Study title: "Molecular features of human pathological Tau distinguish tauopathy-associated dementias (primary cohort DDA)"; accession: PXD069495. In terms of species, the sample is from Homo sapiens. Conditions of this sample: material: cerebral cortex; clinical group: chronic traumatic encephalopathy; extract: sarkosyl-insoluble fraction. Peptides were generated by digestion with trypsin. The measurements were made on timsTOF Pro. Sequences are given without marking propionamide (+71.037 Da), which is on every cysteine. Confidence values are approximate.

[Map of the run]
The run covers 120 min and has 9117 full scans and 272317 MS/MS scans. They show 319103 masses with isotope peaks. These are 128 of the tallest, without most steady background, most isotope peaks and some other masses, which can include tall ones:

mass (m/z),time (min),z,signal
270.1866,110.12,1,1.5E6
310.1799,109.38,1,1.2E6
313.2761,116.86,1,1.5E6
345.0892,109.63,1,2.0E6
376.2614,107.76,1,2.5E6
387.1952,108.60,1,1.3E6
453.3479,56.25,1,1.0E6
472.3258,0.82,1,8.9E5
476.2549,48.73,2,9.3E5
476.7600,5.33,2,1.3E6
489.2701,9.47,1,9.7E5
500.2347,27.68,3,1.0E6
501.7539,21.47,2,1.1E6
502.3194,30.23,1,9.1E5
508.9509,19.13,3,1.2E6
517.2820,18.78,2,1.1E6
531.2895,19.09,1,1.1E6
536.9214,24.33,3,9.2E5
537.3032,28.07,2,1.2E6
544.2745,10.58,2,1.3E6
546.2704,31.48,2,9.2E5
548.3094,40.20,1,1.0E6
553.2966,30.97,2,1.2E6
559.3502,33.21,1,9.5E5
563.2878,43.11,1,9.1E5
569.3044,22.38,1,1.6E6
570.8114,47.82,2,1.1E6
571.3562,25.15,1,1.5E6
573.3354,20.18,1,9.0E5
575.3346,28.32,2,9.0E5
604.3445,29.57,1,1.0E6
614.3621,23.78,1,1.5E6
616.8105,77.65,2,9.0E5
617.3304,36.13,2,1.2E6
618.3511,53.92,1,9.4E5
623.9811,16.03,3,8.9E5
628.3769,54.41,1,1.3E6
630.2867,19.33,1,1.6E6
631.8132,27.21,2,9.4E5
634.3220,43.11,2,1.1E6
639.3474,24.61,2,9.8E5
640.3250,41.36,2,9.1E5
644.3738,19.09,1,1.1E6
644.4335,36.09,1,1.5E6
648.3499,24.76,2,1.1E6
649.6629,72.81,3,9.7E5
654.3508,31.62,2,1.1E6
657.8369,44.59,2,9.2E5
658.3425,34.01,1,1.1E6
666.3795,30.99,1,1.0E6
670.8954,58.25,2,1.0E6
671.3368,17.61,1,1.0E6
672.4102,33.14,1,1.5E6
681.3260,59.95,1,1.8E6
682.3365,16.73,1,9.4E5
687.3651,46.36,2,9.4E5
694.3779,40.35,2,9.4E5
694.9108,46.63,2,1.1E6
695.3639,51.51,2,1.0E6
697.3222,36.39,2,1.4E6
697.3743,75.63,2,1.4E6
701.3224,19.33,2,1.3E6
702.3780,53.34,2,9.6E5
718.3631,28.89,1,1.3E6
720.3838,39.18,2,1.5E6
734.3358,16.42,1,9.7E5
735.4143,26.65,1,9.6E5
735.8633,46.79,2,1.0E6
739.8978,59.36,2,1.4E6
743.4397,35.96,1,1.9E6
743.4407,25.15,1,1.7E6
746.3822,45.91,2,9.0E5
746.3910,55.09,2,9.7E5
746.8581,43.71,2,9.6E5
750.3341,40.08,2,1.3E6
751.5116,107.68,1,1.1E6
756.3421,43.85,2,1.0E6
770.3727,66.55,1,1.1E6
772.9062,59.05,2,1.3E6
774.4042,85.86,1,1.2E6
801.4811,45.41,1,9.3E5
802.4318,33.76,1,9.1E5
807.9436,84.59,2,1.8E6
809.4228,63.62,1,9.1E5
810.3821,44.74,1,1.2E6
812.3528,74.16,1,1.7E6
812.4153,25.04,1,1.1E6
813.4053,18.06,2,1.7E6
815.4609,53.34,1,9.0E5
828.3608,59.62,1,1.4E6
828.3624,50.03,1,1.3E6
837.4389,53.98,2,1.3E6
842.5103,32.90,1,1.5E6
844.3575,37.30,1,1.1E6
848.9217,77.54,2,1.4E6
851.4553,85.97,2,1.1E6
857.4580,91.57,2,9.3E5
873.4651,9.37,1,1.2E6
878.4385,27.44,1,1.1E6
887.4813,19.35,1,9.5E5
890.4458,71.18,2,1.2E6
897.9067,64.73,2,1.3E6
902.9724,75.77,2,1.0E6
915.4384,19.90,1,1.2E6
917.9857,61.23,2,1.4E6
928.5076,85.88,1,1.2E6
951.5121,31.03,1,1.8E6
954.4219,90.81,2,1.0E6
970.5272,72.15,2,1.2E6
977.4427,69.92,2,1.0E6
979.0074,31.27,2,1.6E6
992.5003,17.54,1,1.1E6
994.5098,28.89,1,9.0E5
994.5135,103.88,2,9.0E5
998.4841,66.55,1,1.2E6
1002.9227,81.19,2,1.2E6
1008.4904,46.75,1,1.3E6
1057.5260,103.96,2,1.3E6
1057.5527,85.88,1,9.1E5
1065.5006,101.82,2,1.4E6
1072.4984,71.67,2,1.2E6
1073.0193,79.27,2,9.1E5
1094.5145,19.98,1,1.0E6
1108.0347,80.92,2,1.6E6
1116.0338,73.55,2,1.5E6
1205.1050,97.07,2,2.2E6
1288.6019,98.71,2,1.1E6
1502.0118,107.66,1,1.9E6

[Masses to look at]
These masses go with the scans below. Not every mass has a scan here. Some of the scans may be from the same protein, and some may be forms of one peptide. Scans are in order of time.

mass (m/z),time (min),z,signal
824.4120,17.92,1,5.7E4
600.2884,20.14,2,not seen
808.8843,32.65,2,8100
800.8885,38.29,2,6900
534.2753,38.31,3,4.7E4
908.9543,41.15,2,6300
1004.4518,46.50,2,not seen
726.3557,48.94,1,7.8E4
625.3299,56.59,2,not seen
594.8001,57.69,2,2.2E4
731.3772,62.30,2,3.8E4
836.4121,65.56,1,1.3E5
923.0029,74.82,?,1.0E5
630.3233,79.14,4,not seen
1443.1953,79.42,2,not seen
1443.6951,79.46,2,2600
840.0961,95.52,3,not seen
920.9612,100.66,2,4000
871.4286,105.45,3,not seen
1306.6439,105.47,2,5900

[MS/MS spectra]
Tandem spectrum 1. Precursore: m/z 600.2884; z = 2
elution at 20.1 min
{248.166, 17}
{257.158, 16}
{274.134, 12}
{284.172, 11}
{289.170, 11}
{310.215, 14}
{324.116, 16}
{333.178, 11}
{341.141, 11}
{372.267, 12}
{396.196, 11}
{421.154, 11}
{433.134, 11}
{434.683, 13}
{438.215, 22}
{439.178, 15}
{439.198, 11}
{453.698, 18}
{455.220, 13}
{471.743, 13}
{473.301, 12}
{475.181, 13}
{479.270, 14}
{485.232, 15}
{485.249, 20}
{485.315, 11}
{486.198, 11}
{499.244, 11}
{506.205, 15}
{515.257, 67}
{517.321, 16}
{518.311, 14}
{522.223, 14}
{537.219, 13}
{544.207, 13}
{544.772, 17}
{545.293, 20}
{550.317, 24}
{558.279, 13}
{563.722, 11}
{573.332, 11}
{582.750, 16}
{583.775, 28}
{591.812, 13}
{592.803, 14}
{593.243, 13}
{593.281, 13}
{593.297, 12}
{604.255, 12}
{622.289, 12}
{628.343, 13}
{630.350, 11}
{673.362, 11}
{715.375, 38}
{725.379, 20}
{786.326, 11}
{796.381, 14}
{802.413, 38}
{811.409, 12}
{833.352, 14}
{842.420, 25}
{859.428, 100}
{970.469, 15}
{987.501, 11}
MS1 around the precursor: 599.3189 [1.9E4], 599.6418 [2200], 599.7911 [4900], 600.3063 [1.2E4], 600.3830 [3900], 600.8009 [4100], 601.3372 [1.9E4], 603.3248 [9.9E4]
Top candidate: DPQGSSLPEGGR [0.99]
Peaks accounted for: 324.116 = b3-NH3+, 341.141 = b3+, 485.249 = y10-H2O++, 515.257 = y5+, 628.343 = y6+, 715.375 = y7+, 802.413 = y8+, 859.428 = y9+, 970.469 = y10-NH3+

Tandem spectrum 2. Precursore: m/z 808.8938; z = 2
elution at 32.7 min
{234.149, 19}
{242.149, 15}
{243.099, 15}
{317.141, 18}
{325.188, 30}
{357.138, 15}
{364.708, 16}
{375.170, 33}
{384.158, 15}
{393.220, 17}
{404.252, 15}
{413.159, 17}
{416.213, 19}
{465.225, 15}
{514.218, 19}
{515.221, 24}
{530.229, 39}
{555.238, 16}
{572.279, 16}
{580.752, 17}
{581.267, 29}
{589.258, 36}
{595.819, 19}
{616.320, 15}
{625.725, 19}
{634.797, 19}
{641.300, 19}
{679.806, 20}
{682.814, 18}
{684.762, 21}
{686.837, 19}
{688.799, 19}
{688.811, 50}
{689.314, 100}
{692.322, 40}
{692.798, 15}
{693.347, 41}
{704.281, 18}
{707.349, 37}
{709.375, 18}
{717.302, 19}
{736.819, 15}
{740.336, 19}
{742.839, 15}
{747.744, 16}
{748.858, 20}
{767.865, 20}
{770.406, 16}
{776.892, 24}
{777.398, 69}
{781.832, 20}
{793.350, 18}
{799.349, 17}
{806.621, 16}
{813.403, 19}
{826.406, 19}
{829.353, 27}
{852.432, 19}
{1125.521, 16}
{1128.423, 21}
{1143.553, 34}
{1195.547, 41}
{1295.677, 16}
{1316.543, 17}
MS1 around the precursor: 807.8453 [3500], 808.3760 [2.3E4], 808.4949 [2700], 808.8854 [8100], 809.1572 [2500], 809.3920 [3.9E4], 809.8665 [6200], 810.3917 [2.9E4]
Top candidate: M(ox)VQVHELGCEGISK [0.90]
Peaks accounted for: 234.149 = y2+, 375.170 = b3+, 404.252 = y4+, 572.279 = y10++, 692.322 = b12++, 707.349 = y6+, 740.336 = b6+, 776.892 = prec-CH4SO++, 1125.521 = y10-H2O+, 1143.553 = y10+

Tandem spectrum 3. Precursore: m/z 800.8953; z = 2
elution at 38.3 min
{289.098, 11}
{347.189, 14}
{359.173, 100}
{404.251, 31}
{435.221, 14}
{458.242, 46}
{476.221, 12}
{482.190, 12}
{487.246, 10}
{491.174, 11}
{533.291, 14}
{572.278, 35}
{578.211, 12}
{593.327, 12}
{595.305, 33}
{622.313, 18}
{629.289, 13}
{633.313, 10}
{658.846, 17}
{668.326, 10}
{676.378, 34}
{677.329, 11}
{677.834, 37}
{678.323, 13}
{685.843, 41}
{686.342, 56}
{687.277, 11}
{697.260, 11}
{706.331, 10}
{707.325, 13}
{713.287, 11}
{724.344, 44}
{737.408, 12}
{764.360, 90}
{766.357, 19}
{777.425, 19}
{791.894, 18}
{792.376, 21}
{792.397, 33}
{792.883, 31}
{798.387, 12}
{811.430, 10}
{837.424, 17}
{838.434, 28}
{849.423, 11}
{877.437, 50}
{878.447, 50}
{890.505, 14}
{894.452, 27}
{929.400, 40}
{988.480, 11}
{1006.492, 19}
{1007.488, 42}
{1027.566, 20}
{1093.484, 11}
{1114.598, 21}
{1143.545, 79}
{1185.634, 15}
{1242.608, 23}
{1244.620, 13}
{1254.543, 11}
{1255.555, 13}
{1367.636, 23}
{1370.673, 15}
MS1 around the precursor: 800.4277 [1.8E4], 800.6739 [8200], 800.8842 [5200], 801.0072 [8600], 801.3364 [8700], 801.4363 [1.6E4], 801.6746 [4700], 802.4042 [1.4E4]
Relative to scan 2, the neutral mass is about 16.00 Da lighter. Recurring here: scan 2's y4+, y10+ and y10++. Shifted by that mass: scan 2's b3+ to 359.173, b6+ to 724.344.
Top candidate: MVQVHELGCEGISK [0.99]
Peaks accounted for: 359.173 = b3+, 404.251 = y4+, 458.242 = b4+, 533.291 = y5+, 572.278 = y10++, 595.305 = b5+, 677.329 = y12-NH3++, 685.843 = y12++, 686.342 = y12++ M+1, 706.331 = b6-H2O+, 707.325 = b6-NH3+, 724.344 = b6+, 764.360 = y7+, 791.894 = prec-H2O++, 792.376 = prec-NH3++, 792.397 = prec-H2O++ M+1, 792.883 = prec-NH3++ M+1, 837.424 = b7+, 877.437 = y8+, 878.447 = y8+ M+1, 894.452 = b8+, 988.480 = y9-H2O+, 1006.492 = y9+, 1143.545 = y10+, 1242.608 = y11+, 1254.543 = b11+, 1255.555 = b11+ M+1, 1367.636 = b12+, 1370.673 = y12+

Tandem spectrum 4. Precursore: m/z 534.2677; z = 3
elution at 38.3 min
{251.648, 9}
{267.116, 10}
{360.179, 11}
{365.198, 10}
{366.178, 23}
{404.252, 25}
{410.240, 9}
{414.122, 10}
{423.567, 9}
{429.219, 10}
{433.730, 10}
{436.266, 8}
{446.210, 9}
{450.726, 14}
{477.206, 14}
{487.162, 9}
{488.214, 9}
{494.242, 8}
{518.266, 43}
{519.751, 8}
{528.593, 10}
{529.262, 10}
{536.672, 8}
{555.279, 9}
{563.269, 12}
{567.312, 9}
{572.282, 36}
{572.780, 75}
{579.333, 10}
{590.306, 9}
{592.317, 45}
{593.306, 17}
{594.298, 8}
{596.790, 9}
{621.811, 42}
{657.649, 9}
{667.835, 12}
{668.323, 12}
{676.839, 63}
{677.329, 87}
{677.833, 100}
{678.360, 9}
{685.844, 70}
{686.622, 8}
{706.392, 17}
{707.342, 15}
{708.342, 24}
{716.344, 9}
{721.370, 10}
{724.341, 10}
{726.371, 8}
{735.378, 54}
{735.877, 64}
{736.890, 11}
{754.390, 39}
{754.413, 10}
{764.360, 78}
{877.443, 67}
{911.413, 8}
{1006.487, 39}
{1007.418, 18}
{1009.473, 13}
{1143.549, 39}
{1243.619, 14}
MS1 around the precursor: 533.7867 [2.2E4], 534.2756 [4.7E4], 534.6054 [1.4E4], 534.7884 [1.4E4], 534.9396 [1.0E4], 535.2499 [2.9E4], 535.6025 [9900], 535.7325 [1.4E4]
The same neutral mass as scan 3, in a different charge state and at about the same time. Recurring here: that scan's b6+, y4+, y7+, y8+, y9+, y10+, y10++ and y12++.
Top candidate: MVQVHELGCEGISK [0.99]
Peaks accounted for: 366.178 = internal VHE, 404.252 = y4+, 528.593 = prec-NH3+++, 563.269 = y10-H2O++, 572.282 = y10++, 621.811 = y11++, 676.839 = y12-H2O++, 677.329 = y12-NH3++, 677.833 = y12-NH3++ M+1, 685.844 = y12++, 707.342 = y6+, 724.341 = b6+, 726.371 = y13-H2O++, 735.378 = y13++, 735.877 = y13++ M+1, 764.360 = y7+, 877.443 = y8+, 1006.487 = y9+, 1143.549 = y10+

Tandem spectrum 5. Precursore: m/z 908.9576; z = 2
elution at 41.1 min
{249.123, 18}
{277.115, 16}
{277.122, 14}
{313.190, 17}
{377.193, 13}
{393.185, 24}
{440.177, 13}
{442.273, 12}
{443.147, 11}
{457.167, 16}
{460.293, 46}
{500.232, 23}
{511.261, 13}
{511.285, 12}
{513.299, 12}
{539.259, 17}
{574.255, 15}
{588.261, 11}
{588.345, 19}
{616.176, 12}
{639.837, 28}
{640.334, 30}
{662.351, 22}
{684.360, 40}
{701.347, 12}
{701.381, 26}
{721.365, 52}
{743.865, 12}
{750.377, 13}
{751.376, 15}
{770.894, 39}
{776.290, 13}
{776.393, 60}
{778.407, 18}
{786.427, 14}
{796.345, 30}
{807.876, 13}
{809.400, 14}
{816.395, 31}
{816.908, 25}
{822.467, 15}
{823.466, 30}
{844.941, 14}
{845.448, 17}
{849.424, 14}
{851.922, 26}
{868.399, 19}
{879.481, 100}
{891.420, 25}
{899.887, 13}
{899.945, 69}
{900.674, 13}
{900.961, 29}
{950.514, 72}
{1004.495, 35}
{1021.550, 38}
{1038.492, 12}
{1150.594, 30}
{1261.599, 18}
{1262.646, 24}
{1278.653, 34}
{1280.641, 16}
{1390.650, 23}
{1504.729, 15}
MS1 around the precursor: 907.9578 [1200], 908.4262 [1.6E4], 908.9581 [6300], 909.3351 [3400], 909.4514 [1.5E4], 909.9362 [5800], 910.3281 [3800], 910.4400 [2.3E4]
Top candidate: EFVYQEAAGPHQTLAR [0.99]
Peaks accounted for: 249.123 = a2+, 277.115 = b2+, 442.273 = y4-H2O+, 460.293 = y4+, 511.285 = y10++, 539.259 = b4+, 588.345 = y5+, 639.837 = y12++, 640.334 = y12++ M+1, 721.365 = y13++, 770.894 = y14++, 796.345 = b6+, 822.467 = y7+, 879.481 = y8+, 899.945 = prec-H2O++, 950.514 = y9+, 1021.550 = y10+, 1150.594 = y11+, 1278.653 = y12+
Looks chimeric with: IAQLEEQLDNETKER [z=2] - 684.360 = b6+, 776.393 = y6+, 891.420 = y7+, 1004.495 = y8+, 1261.599 = y10+, 1390.650 = y11+

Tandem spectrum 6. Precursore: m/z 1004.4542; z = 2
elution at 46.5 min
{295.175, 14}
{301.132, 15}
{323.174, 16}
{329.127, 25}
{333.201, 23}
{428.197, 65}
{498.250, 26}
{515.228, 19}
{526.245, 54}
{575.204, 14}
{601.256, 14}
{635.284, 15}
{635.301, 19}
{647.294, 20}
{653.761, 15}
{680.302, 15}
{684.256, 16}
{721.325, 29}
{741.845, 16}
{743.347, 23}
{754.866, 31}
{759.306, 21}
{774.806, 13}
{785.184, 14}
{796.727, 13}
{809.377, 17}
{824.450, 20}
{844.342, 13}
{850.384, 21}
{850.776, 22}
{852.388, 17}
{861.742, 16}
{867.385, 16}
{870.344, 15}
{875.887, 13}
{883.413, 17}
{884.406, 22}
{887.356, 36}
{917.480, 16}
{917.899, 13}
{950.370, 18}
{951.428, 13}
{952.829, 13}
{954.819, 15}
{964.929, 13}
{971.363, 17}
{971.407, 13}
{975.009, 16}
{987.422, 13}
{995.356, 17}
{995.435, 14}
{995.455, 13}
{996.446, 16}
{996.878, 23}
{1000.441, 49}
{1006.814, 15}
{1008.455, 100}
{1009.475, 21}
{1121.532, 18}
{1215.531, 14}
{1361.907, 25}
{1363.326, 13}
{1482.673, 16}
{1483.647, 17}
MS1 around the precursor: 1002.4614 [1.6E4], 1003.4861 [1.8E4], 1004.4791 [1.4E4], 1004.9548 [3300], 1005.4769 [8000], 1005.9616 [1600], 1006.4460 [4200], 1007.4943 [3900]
Top candidate: GPCVSENEIGTGGTCQWK [0.99]
Peaks accounted for: 301.132 = a3+, 329.127 = b3+, 428.197 = b4+, 515.228 = b5+, 635.301 = y4+, 850.384 = y7+, 887.356 = b8+, 951.428 = y8+, 995.435 = prec-H2O++, 1000.441 = b9+, 1008.455 = y9+, 1121.532 = y10+, 1215.531 = b12+

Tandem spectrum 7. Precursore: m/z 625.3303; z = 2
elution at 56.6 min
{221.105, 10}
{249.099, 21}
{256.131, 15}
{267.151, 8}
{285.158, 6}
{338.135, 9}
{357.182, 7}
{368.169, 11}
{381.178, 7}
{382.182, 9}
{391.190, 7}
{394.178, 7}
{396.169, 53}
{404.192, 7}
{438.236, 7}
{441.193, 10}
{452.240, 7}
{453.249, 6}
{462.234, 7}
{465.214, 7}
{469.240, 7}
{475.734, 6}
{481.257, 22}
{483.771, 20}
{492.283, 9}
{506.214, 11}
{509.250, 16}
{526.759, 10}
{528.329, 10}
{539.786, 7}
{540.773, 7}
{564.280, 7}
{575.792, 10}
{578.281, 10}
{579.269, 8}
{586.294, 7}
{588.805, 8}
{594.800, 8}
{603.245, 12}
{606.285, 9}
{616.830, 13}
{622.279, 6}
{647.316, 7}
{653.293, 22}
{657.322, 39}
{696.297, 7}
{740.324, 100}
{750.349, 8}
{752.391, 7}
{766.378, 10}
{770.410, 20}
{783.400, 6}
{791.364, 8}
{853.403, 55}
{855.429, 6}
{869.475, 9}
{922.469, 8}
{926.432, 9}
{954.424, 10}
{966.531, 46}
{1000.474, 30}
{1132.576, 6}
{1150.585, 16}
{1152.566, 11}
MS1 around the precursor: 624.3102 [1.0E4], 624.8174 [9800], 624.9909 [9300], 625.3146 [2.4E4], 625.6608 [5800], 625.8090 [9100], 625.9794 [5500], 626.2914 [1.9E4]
Top candidate: AT(-h2o)EPVIAFYEK [0.60]; else ATE(-h2o)PVIAFYEK [0.30]
These differ only in where the modification sits.
Peaks accounted for (top candidate): 256.131 = a3+, 381.178 = b4+, 462.234 = b5-H2O+, 483.771 = y8++, 539.786 = y9-NH3++, 586.294 = y4+, 657.322 = y5+, 752.391 = y6-H2O+, 770.410 = y6+, 869.475 = y7+, 966.531 = y8+

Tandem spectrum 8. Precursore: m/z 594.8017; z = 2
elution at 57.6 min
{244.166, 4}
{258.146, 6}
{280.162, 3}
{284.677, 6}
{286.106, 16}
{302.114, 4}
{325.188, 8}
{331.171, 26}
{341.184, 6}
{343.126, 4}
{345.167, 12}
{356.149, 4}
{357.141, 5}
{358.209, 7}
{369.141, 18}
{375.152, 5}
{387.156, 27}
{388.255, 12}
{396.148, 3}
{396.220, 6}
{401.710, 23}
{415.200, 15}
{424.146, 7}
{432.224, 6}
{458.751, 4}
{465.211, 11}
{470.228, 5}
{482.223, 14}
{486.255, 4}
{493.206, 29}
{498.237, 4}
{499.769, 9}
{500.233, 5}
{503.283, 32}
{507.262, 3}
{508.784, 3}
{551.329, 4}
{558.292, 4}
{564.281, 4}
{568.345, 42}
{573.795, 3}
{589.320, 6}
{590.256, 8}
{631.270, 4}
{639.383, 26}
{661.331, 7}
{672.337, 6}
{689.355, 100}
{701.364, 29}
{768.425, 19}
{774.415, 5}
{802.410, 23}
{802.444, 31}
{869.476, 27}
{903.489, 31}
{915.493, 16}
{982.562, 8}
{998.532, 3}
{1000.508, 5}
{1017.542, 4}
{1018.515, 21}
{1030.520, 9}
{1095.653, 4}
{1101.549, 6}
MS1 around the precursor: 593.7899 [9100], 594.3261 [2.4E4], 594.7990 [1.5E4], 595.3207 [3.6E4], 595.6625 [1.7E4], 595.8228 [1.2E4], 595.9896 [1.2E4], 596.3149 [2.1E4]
Top candidate: no confident match

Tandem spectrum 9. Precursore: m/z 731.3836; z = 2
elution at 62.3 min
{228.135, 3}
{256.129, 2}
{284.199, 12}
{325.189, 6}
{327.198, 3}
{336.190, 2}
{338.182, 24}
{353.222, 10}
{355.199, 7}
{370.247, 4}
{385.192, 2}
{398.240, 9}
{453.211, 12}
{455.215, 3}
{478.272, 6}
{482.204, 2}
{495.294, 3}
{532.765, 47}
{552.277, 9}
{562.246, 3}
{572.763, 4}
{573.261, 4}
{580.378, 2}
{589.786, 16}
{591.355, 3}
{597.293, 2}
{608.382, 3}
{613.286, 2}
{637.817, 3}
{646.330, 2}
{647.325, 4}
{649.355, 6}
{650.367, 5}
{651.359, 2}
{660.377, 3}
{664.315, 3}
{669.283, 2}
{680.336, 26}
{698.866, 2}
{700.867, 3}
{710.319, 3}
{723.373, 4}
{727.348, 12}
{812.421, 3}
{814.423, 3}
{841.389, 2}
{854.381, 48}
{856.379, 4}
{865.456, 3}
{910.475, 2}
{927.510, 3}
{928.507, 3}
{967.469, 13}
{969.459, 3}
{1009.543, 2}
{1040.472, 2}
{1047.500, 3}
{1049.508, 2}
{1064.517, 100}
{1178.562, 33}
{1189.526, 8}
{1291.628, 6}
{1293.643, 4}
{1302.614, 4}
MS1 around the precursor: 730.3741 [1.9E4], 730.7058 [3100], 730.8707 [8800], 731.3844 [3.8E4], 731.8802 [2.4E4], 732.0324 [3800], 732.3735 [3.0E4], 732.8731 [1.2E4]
Top candidate: AVLNPLCQVDYR [0.99]
Peaks accounted for: 228.135 = internal LN, 284.199 = b3+, 325.189 = internal LNP, 338.182 = y2+, 370.247 = a4+, 385.192 = internal PLC, 398.240 = b4+, 453.211 = y3+, 478.272 = b5-NH3+, 495.294 = b5+, 532.765 = y8++, 552.277 = y4+, 580.378 = a6+, 589.786 = y9++, 591.355 = b6-NH3+, 608.382 = b6+, 637.817 = y10-NH3++, 646.330 = y10++, 680.336 = y5+, 727.348 = internal PLCQVD, 854.381 = y6+, 910.475 = b8+, 967.469 = y7+, 1009.543 = b9+, 1047.500 = y8-NH3+, 1064.517 = y8+, 1178.562 = y9+, 1291.628 = y10+

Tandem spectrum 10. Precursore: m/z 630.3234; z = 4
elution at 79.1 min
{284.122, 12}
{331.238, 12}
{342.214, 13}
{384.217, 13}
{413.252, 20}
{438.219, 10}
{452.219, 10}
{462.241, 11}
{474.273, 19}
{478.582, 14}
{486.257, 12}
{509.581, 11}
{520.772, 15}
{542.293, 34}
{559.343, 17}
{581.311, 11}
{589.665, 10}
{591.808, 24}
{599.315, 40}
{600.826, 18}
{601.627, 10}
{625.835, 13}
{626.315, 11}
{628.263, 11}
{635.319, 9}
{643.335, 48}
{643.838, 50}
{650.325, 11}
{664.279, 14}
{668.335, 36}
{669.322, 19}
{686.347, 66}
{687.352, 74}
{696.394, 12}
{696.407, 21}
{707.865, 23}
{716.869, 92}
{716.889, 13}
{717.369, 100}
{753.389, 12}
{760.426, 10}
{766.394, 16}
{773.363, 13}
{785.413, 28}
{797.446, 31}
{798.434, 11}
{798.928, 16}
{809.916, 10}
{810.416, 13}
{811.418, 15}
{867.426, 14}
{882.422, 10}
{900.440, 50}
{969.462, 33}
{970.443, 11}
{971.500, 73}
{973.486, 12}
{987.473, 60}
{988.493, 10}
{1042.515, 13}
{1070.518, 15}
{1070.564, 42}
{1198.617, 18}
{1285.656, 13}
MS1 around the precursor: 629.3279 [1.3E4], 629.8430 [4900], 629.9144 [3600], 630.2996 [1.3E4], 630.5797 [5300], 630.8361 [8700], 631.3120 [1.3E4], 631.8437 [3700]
Top candidate: KVNAEGSVDSVFSQVCTHLDALK [0.99]
Peaks accounted for: 331.238 = y3+, 342.214 = b3+, 413.252 = b4+, 486.257 = y8++, 542.293 = b5+, 559.343 = y5+, 581.311 = b6-H2O+, 599.315 = b6+, 643.335 = y11++, 643.838 = y11++ M+1, 668.335 = b7-H2O+, 669.322 = b7-NH3+, 686.347 = b7+, 696.407 = y6+, 707.865 = y12-H2O++, 716.869 = y12++, 717.369 = y12++ M+1, 766.394 = y13++, 785.413 = b8+, 797.446 = y7+, 809.916 = y14++, 810.416 = y14++ M+1, 867.426 = y15++, 882.422 = b9-H2O+, 900.440 = b9+, 969.462 = b10-H2O+, 970.443 = b10-NH3+, 971.500 = y8+, 987.473 = b10+, 1070.564 = y9+, 1198.617 = y10+, 1285.656 = y11+

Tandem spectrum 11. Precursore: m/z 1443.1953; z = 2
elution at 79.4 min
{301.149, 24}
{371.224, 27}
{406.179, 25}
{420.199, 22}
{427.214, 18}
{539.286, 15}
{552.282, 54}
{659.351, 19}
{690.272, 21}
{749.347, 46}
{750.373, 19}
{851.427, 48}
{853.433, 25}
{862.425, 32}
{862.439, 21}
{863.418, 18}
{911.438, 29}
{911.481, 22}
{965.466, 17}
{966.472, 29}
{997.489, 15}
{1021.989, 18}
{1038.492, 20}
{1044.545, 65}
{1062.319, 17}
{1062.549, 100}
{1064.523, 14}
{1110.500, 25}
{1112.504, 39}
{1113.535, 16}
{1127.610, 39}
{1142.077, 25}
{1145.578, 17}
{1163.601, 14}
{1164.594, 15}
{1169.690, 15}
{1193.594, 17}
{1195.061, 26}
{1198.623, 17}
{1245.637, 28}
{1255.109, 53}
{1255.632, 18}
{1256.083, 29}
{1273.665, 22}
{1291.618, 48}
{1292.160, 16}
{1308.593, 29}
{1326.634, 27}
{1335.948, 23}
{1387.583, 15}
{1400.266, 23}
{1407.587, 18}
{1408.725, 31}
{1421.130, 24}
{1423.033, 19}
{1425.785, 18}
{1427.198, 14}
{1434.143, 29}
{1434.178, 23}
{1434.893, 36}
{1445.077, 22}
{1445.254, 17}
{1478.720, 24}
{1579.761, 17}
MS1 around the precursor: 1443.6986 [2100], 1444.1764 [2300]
Top candidate: AYAASPTSITVTWETPVSGN(deam)GEIQNYK [0.30]
Peaks accounted for: 552.282 = y4+, 749.347 = b8+, 851.427 = y7+, 862.425 = b9+, 1044.545 = b11-H2O+, 1062.549 = b11+, 1110.500 = y10+, 1145.578 = b12-H2O+, 1163.601 = b12+, 1255.109 = y23++, 1434.178 = prec-H2O++, 1478.720 = b14+, 1579.761 = b15+

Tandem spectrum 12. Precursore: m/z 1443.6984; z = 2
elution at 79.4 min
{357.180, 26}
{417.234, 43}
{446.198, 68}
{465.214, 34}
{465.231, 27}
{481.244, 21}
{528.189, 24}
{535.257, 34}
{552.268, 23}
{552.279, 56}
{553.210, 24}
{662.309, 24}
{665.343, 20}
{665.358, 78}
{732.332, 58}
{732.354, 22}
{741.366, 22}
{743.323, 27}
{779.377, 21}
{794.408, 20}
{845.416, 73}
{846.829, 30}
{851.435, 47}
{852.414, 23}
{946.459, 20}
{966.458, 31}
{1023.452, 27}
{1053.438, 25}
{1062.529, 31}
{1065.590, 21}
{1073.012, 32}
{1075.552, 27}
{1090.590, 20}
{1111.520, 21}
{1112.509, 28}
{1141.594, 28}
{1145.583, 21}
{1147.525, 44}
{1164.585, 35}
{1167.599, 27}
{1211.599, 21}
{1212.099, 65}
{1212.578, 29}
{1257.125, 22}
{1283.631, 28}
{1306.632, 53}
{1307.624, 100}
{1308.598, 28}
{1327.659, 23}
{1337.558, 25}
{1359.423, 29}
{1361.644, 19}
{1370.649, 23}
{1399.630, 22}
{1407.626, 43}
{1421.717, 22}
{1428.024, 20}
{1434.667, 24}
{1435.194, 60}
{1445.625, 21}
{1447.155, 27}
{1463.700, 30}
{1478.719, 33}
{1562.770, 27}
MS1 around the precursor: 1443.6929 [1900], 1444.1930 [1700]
Top candidate: AYAASPTSITVTWETPVSGN(deam)GEIQNYK via the M+1 peak [0.75]
Peaks accounted for: 357.180 = internal ASPT, 446.198 = b5-H2O+, 535.257 = y4-NH3+, 552.279 = y4+, 662.309 = b7+, 665.358 = y5+, 794.408 = y6+, 851.435 = y7+, 966.458 = y8+, 1145.583 = b12-H2O+, 1211.599 = y22++, 1212.099 = y22++ M+1, 1306.632 = y12+, 1307.624 = y12+ M+1, 1434.667 = prec-NH3++, 1478.719 = b14+

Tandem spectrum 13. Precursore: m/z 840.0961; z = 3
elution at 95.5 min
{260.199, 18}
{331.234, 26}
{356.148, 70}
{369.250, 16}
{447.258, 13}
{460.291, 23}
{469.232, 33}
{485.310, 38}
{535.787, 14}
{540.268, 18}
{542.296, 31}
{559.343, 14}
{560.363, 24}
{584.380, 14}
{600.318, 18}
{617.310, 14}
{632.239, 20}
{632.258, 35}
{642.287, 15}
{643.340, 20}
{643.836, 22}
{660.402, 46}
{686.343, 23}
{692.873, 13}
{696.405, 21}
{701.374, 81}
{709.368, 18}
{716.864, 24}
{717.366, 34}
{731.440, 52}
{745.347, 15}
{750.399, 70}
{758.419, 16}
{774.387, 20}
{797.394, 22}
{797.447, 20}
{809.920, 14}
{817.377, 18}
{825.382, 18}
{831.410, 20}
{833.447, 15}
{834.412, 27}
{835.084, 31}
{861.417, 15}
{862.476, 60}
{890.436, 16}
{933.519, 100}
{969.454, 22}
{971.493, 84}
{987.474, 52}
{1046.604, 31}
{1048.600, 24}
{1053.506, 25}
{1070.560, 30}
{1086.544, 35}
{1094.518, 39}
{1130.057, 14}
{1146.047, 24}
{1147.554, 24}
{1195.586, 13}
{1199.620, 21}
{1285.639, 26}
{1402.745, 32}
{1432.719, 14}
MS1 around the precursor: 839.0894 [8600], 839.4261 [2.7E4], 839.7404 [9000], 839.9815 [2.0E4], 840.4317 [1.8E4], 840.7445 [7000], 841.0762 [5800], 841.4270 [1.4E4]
The same neutral mass as scan 10, in a different charge state, but 16 min later. Recurring here: that scan's y6+, y7+, y8+, y9+, y11+, y11++, y12++ and y14++.
Top candidate: KVNAEGSVDSVFSQVCTHLDALK [0.99]
Peaks accounted for: 260.199 = y2+, 331.234 = y3+, 535.787 = y9++, 542.296 = b5+, 559.343 = y5+, 617.310 = b12++, 643.340 = y11++, 643.836 = y11++ M+1, 686.343 = b7+, 696.405 = y6+, 716.864 = y12++, 717.366 = y12++ M+1, 774.387 = b15++, 797.394 = y22+++, 797.447 = y7+, 809.920 = y14++, 834.412 = prec-NH3+++, 861.417 = b16++, 969.454 = b10-H2O+, 971.493 = y8+, 987.474 = b10+, 1053.506 = y19++, 1070.560 = y9+, 1086.544 = b11+, 1094.518 = b20++, 1130.057 = b21++, 1146.047 = y21++, 1195.586 = y22++, 1285.639 = y11+, 1432.719 = y12+

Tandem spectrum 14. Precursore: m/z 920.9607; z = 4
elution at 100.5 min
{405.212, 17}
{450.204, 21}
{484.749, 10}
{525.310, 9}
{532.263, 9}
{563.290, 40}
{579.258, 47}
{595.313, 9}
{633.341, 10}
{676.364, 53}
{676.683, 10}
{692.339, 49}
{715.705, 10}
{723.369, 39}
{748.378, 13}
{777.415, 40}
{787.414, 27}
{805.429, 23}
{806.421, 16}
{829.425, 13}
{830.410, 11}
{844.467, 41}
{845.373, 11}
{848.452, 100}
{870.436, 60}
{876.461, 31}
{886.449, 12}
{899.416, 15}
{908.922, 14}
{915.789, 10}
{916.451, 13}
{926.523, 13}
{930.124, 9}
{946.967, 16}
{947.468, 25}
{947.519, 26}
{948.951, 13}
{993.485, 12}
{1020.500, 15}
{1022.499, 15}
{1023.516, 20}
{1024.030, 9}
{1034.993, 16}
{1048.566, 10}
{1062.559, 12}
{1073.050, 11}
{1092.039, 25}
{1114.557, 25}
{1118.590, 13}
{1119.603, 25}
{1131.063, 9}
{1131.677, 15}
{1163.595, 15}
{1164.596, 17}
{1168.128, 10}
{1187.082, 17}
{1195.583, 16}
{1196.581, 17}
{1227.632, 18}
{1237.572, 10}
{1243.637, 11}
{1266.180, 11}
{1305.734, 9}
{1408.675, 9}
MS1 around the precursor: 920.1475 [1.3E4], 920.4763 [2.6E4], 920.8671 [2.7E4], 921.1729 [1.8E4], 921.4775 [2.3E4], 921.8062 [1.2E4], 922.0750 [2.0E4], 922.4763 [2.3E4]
Top candidate: VEEEHTNAIGTLHGGLTATLVDNISTMALLCTER [0.60]
Peaks accounted for: 405.212 = y3+, 579.258 = y4+, 692.339 = y5+, 787.414 = y6-H2O+, 805.429 = y6+, 829.425 = b24+++, 876.461 = y7+, 916.451 = prec-H2O++++, 1187.082 = b23++, 1195.583 = y10+, 1196.581 = y10+ M+1, 1243.637 = b24++

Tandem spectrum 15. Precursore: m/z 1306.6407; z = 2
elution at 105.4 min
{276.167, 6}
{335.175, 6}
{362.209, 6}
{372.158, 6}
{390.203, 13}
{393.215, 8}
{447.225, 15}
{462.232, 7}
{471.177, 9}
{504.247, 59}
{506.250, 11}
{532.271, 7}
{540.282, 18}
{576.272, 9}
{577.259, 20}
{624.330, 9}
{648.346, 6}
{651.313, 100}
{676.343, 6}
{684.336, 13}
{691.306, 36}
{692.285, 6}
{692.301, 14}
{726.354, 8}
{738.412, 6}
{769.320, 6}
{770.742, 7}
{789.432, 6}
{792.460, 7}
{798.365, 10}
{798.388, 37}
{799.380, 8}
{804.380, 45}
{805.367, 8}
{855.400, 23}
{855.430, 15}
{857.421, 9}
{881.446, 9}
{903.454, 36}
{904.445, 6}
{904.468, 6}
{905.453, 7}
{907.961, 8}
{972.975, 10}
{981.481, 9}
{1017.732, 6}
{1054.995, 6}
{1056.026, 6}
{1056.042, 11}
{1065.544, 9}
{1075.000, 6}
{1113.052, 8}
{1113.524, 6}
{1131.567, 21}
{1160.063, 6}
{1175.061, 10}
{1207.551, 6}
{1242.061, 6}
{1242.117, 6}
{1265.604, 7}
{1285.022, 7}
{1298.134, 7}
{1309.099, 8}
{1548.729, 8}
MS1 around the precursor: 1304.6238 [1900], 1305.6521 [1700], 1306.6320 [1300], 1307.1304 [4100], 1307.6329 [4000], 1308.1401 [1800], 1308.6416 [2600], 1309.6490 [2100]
Top candidate: (ac)-SFLGGFFGPICEIDIVLNDGETR [0.99]
Peaks accounted for: 276.167 = y2+, 362.209 = a3+, 390.203 = b3+, 447.225 = b4+, 462.232 = y4+, 504.247 = b5+, 577.259 = y5+, 651.313 = b6+, 691.306 = y6+, 798.388 = b7+, 804.380 = y7+, 855.400 = b8+, 903.454 = y8+, 907.961 = y16++, 972.975 = y17-NH3++, 981.481 = y17++, 1065.544 = b10+, 1131.567 = y10+, 1160.063 = y21-NH3++, 1242.117 = y22++, 1298.134 = prec-NH3++

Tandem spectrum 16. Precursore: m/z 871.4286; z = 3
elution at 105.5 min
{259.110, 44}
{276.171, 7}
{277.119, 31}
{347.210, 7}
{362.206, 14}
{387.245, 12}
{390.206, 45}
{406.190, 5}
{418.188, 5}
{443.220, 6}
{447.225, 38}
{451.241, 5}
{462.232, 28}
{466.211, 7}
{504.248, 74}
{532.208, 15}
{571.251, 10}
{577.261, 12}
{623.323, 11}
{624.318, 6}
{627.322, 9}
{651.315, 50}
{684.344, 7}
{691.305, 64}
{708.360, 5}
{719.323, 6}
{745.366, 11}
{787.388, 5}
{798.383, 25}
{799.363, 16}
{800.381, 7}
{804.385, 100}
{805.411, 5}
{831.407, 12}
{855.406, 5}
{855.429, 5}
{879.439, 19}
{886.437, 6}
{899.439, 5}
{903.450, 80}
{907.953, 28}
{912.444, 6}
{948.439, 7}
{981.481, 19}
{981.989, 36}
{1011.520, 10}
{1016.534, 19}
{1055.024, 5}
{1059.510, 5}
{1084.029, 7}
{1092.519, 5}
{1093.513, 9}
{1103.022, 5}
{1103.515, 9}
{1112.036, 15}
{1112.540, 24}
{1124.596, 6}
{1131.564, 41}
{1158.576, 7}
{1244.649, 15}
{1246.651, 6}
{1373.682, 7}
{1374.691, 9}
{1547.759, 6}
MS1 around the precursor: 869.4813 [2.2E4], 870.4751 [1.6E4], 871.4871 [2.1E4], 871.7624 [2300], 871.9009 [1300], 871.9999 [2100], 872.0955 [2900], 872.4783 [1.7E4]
The same neutral mass as scan 15, at another charge and at about the same time. The peaks in common include scan 15's y4+, y5+, y6+, y7+, y8+, y10+, y16++ and y17++.
Top candidate: (ac)-SFLGGFFGPICEIDIVLNDGETR [0.99]
Peaks accounted for: 259.110 = b2-H2O+, 276.171 = y2+, 277.119 = b2+, 362.206 = a3+, 390.206 = b3+, 443.220 = y8-H2O++, 447.225 = b4+, 462.232 = y4+, 504.248 = b5+, 532.208 = internal CEID, 577.261 = y5+, 623.323 = a6+, 627.322 = internal PICEI, 651.315 = b6+, 691.305 = y6+, 798.383 = b7+, 804.385 = y7+, 855.406 = b8+, 879.439 = y15++, 886.437 = y8-NH3+, 899.439 = y16-NH3++, 903.450 = y8+, 907.953 = y16++, 981.481 = y17++, 981.989 = y17++ M+1, 1016.534 = y9+, 1055.024 = y18++, 1103.022 = y20-H2O++, 1103.515 = y20-NH3++, 1112.036 = y20++, 1112.540 = y20++ M+1, 1131.564 = y10+, 1244.649 = y11+, 1373.682 = y12+, 1374.691 = y12+ M+1, 1547.759 = y13+

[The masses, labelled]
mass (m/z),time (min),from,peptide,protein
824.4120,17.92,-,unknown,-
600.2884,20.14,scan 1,DPQGSSLPEGGR,ZSCAN18
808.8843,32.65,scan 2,M(ox)VQVHELGCEGISK,SEC23A
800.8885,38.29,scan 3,MVQVHELGCEGISK,SEC23A
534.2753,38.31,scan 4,MVQVHELGCEGISK,SEC23A
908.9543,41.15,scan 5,EFVYQEAAGPHQTLAR,ZSCAN18
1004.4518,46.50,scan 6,GPCVSENEIGTGGTCQWK,SEC23A
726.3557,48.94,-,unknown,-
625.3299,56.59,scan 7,AT(-h2o)EPVIAFYEK (site uncertain),AK1
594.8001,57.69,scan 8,unknown,-
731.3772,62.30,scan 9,AVLNPLCQVDYR,SEC23A (or a close relative)
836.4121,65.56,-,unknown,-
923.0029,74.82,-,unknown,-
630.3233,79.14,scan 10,KVNAEGSVDSVFSQVCTHLDALK,AK1
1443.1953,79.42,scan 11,AYAASPTSITVTWETPVSGN(deam)GEIQNYK (only a guess),"NEO1, if the peptide is right"
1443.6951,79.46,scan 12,AYAASPTSITVTWETPVSGN(deam)GEIQNYK via the M+1 peak (uncertain),"NEO1, if the peptide is right"
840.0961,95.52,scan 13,KVNAEGSVDSVFSQVCTHLDALK,AK1
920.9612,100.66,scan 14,VEEEHTNAIGTLHGGLTATLVDNISTMALLCTER (uncertain),"ACOT13, if the peptide is right"
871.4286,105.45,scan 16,(ac)-SFLGGFFGPICEIDIVLNDGETR,VPS26A
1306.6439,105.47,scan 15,(ac)-SFLGGFFGPICEIDIVLNDGETR,VPS26A

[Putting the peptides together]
- Scans 1 and 5: 2 peptides of Zinc finger and SCAN domain-containing protein 18 (ZSCAN18, Q8TBC5). These scans cover residues 54-69 and 272-283 of its 510 residues.
- Scans 2, 3, 4, 6 and 9: 3 peptides of Protein transport protein Sec23A (SEC23A, Q15436). These scans cover residues 68-79, 172-185 and 430-447 of its 765 residues. 1 of the peptides could also come from a close relative.
- Scans 7, 10 and 13: 2 peptides of Adenylate kinase isoenzyme 1 (AK1, P00568). These scans cover residues 156-166 and 172-194 of its 194 residues.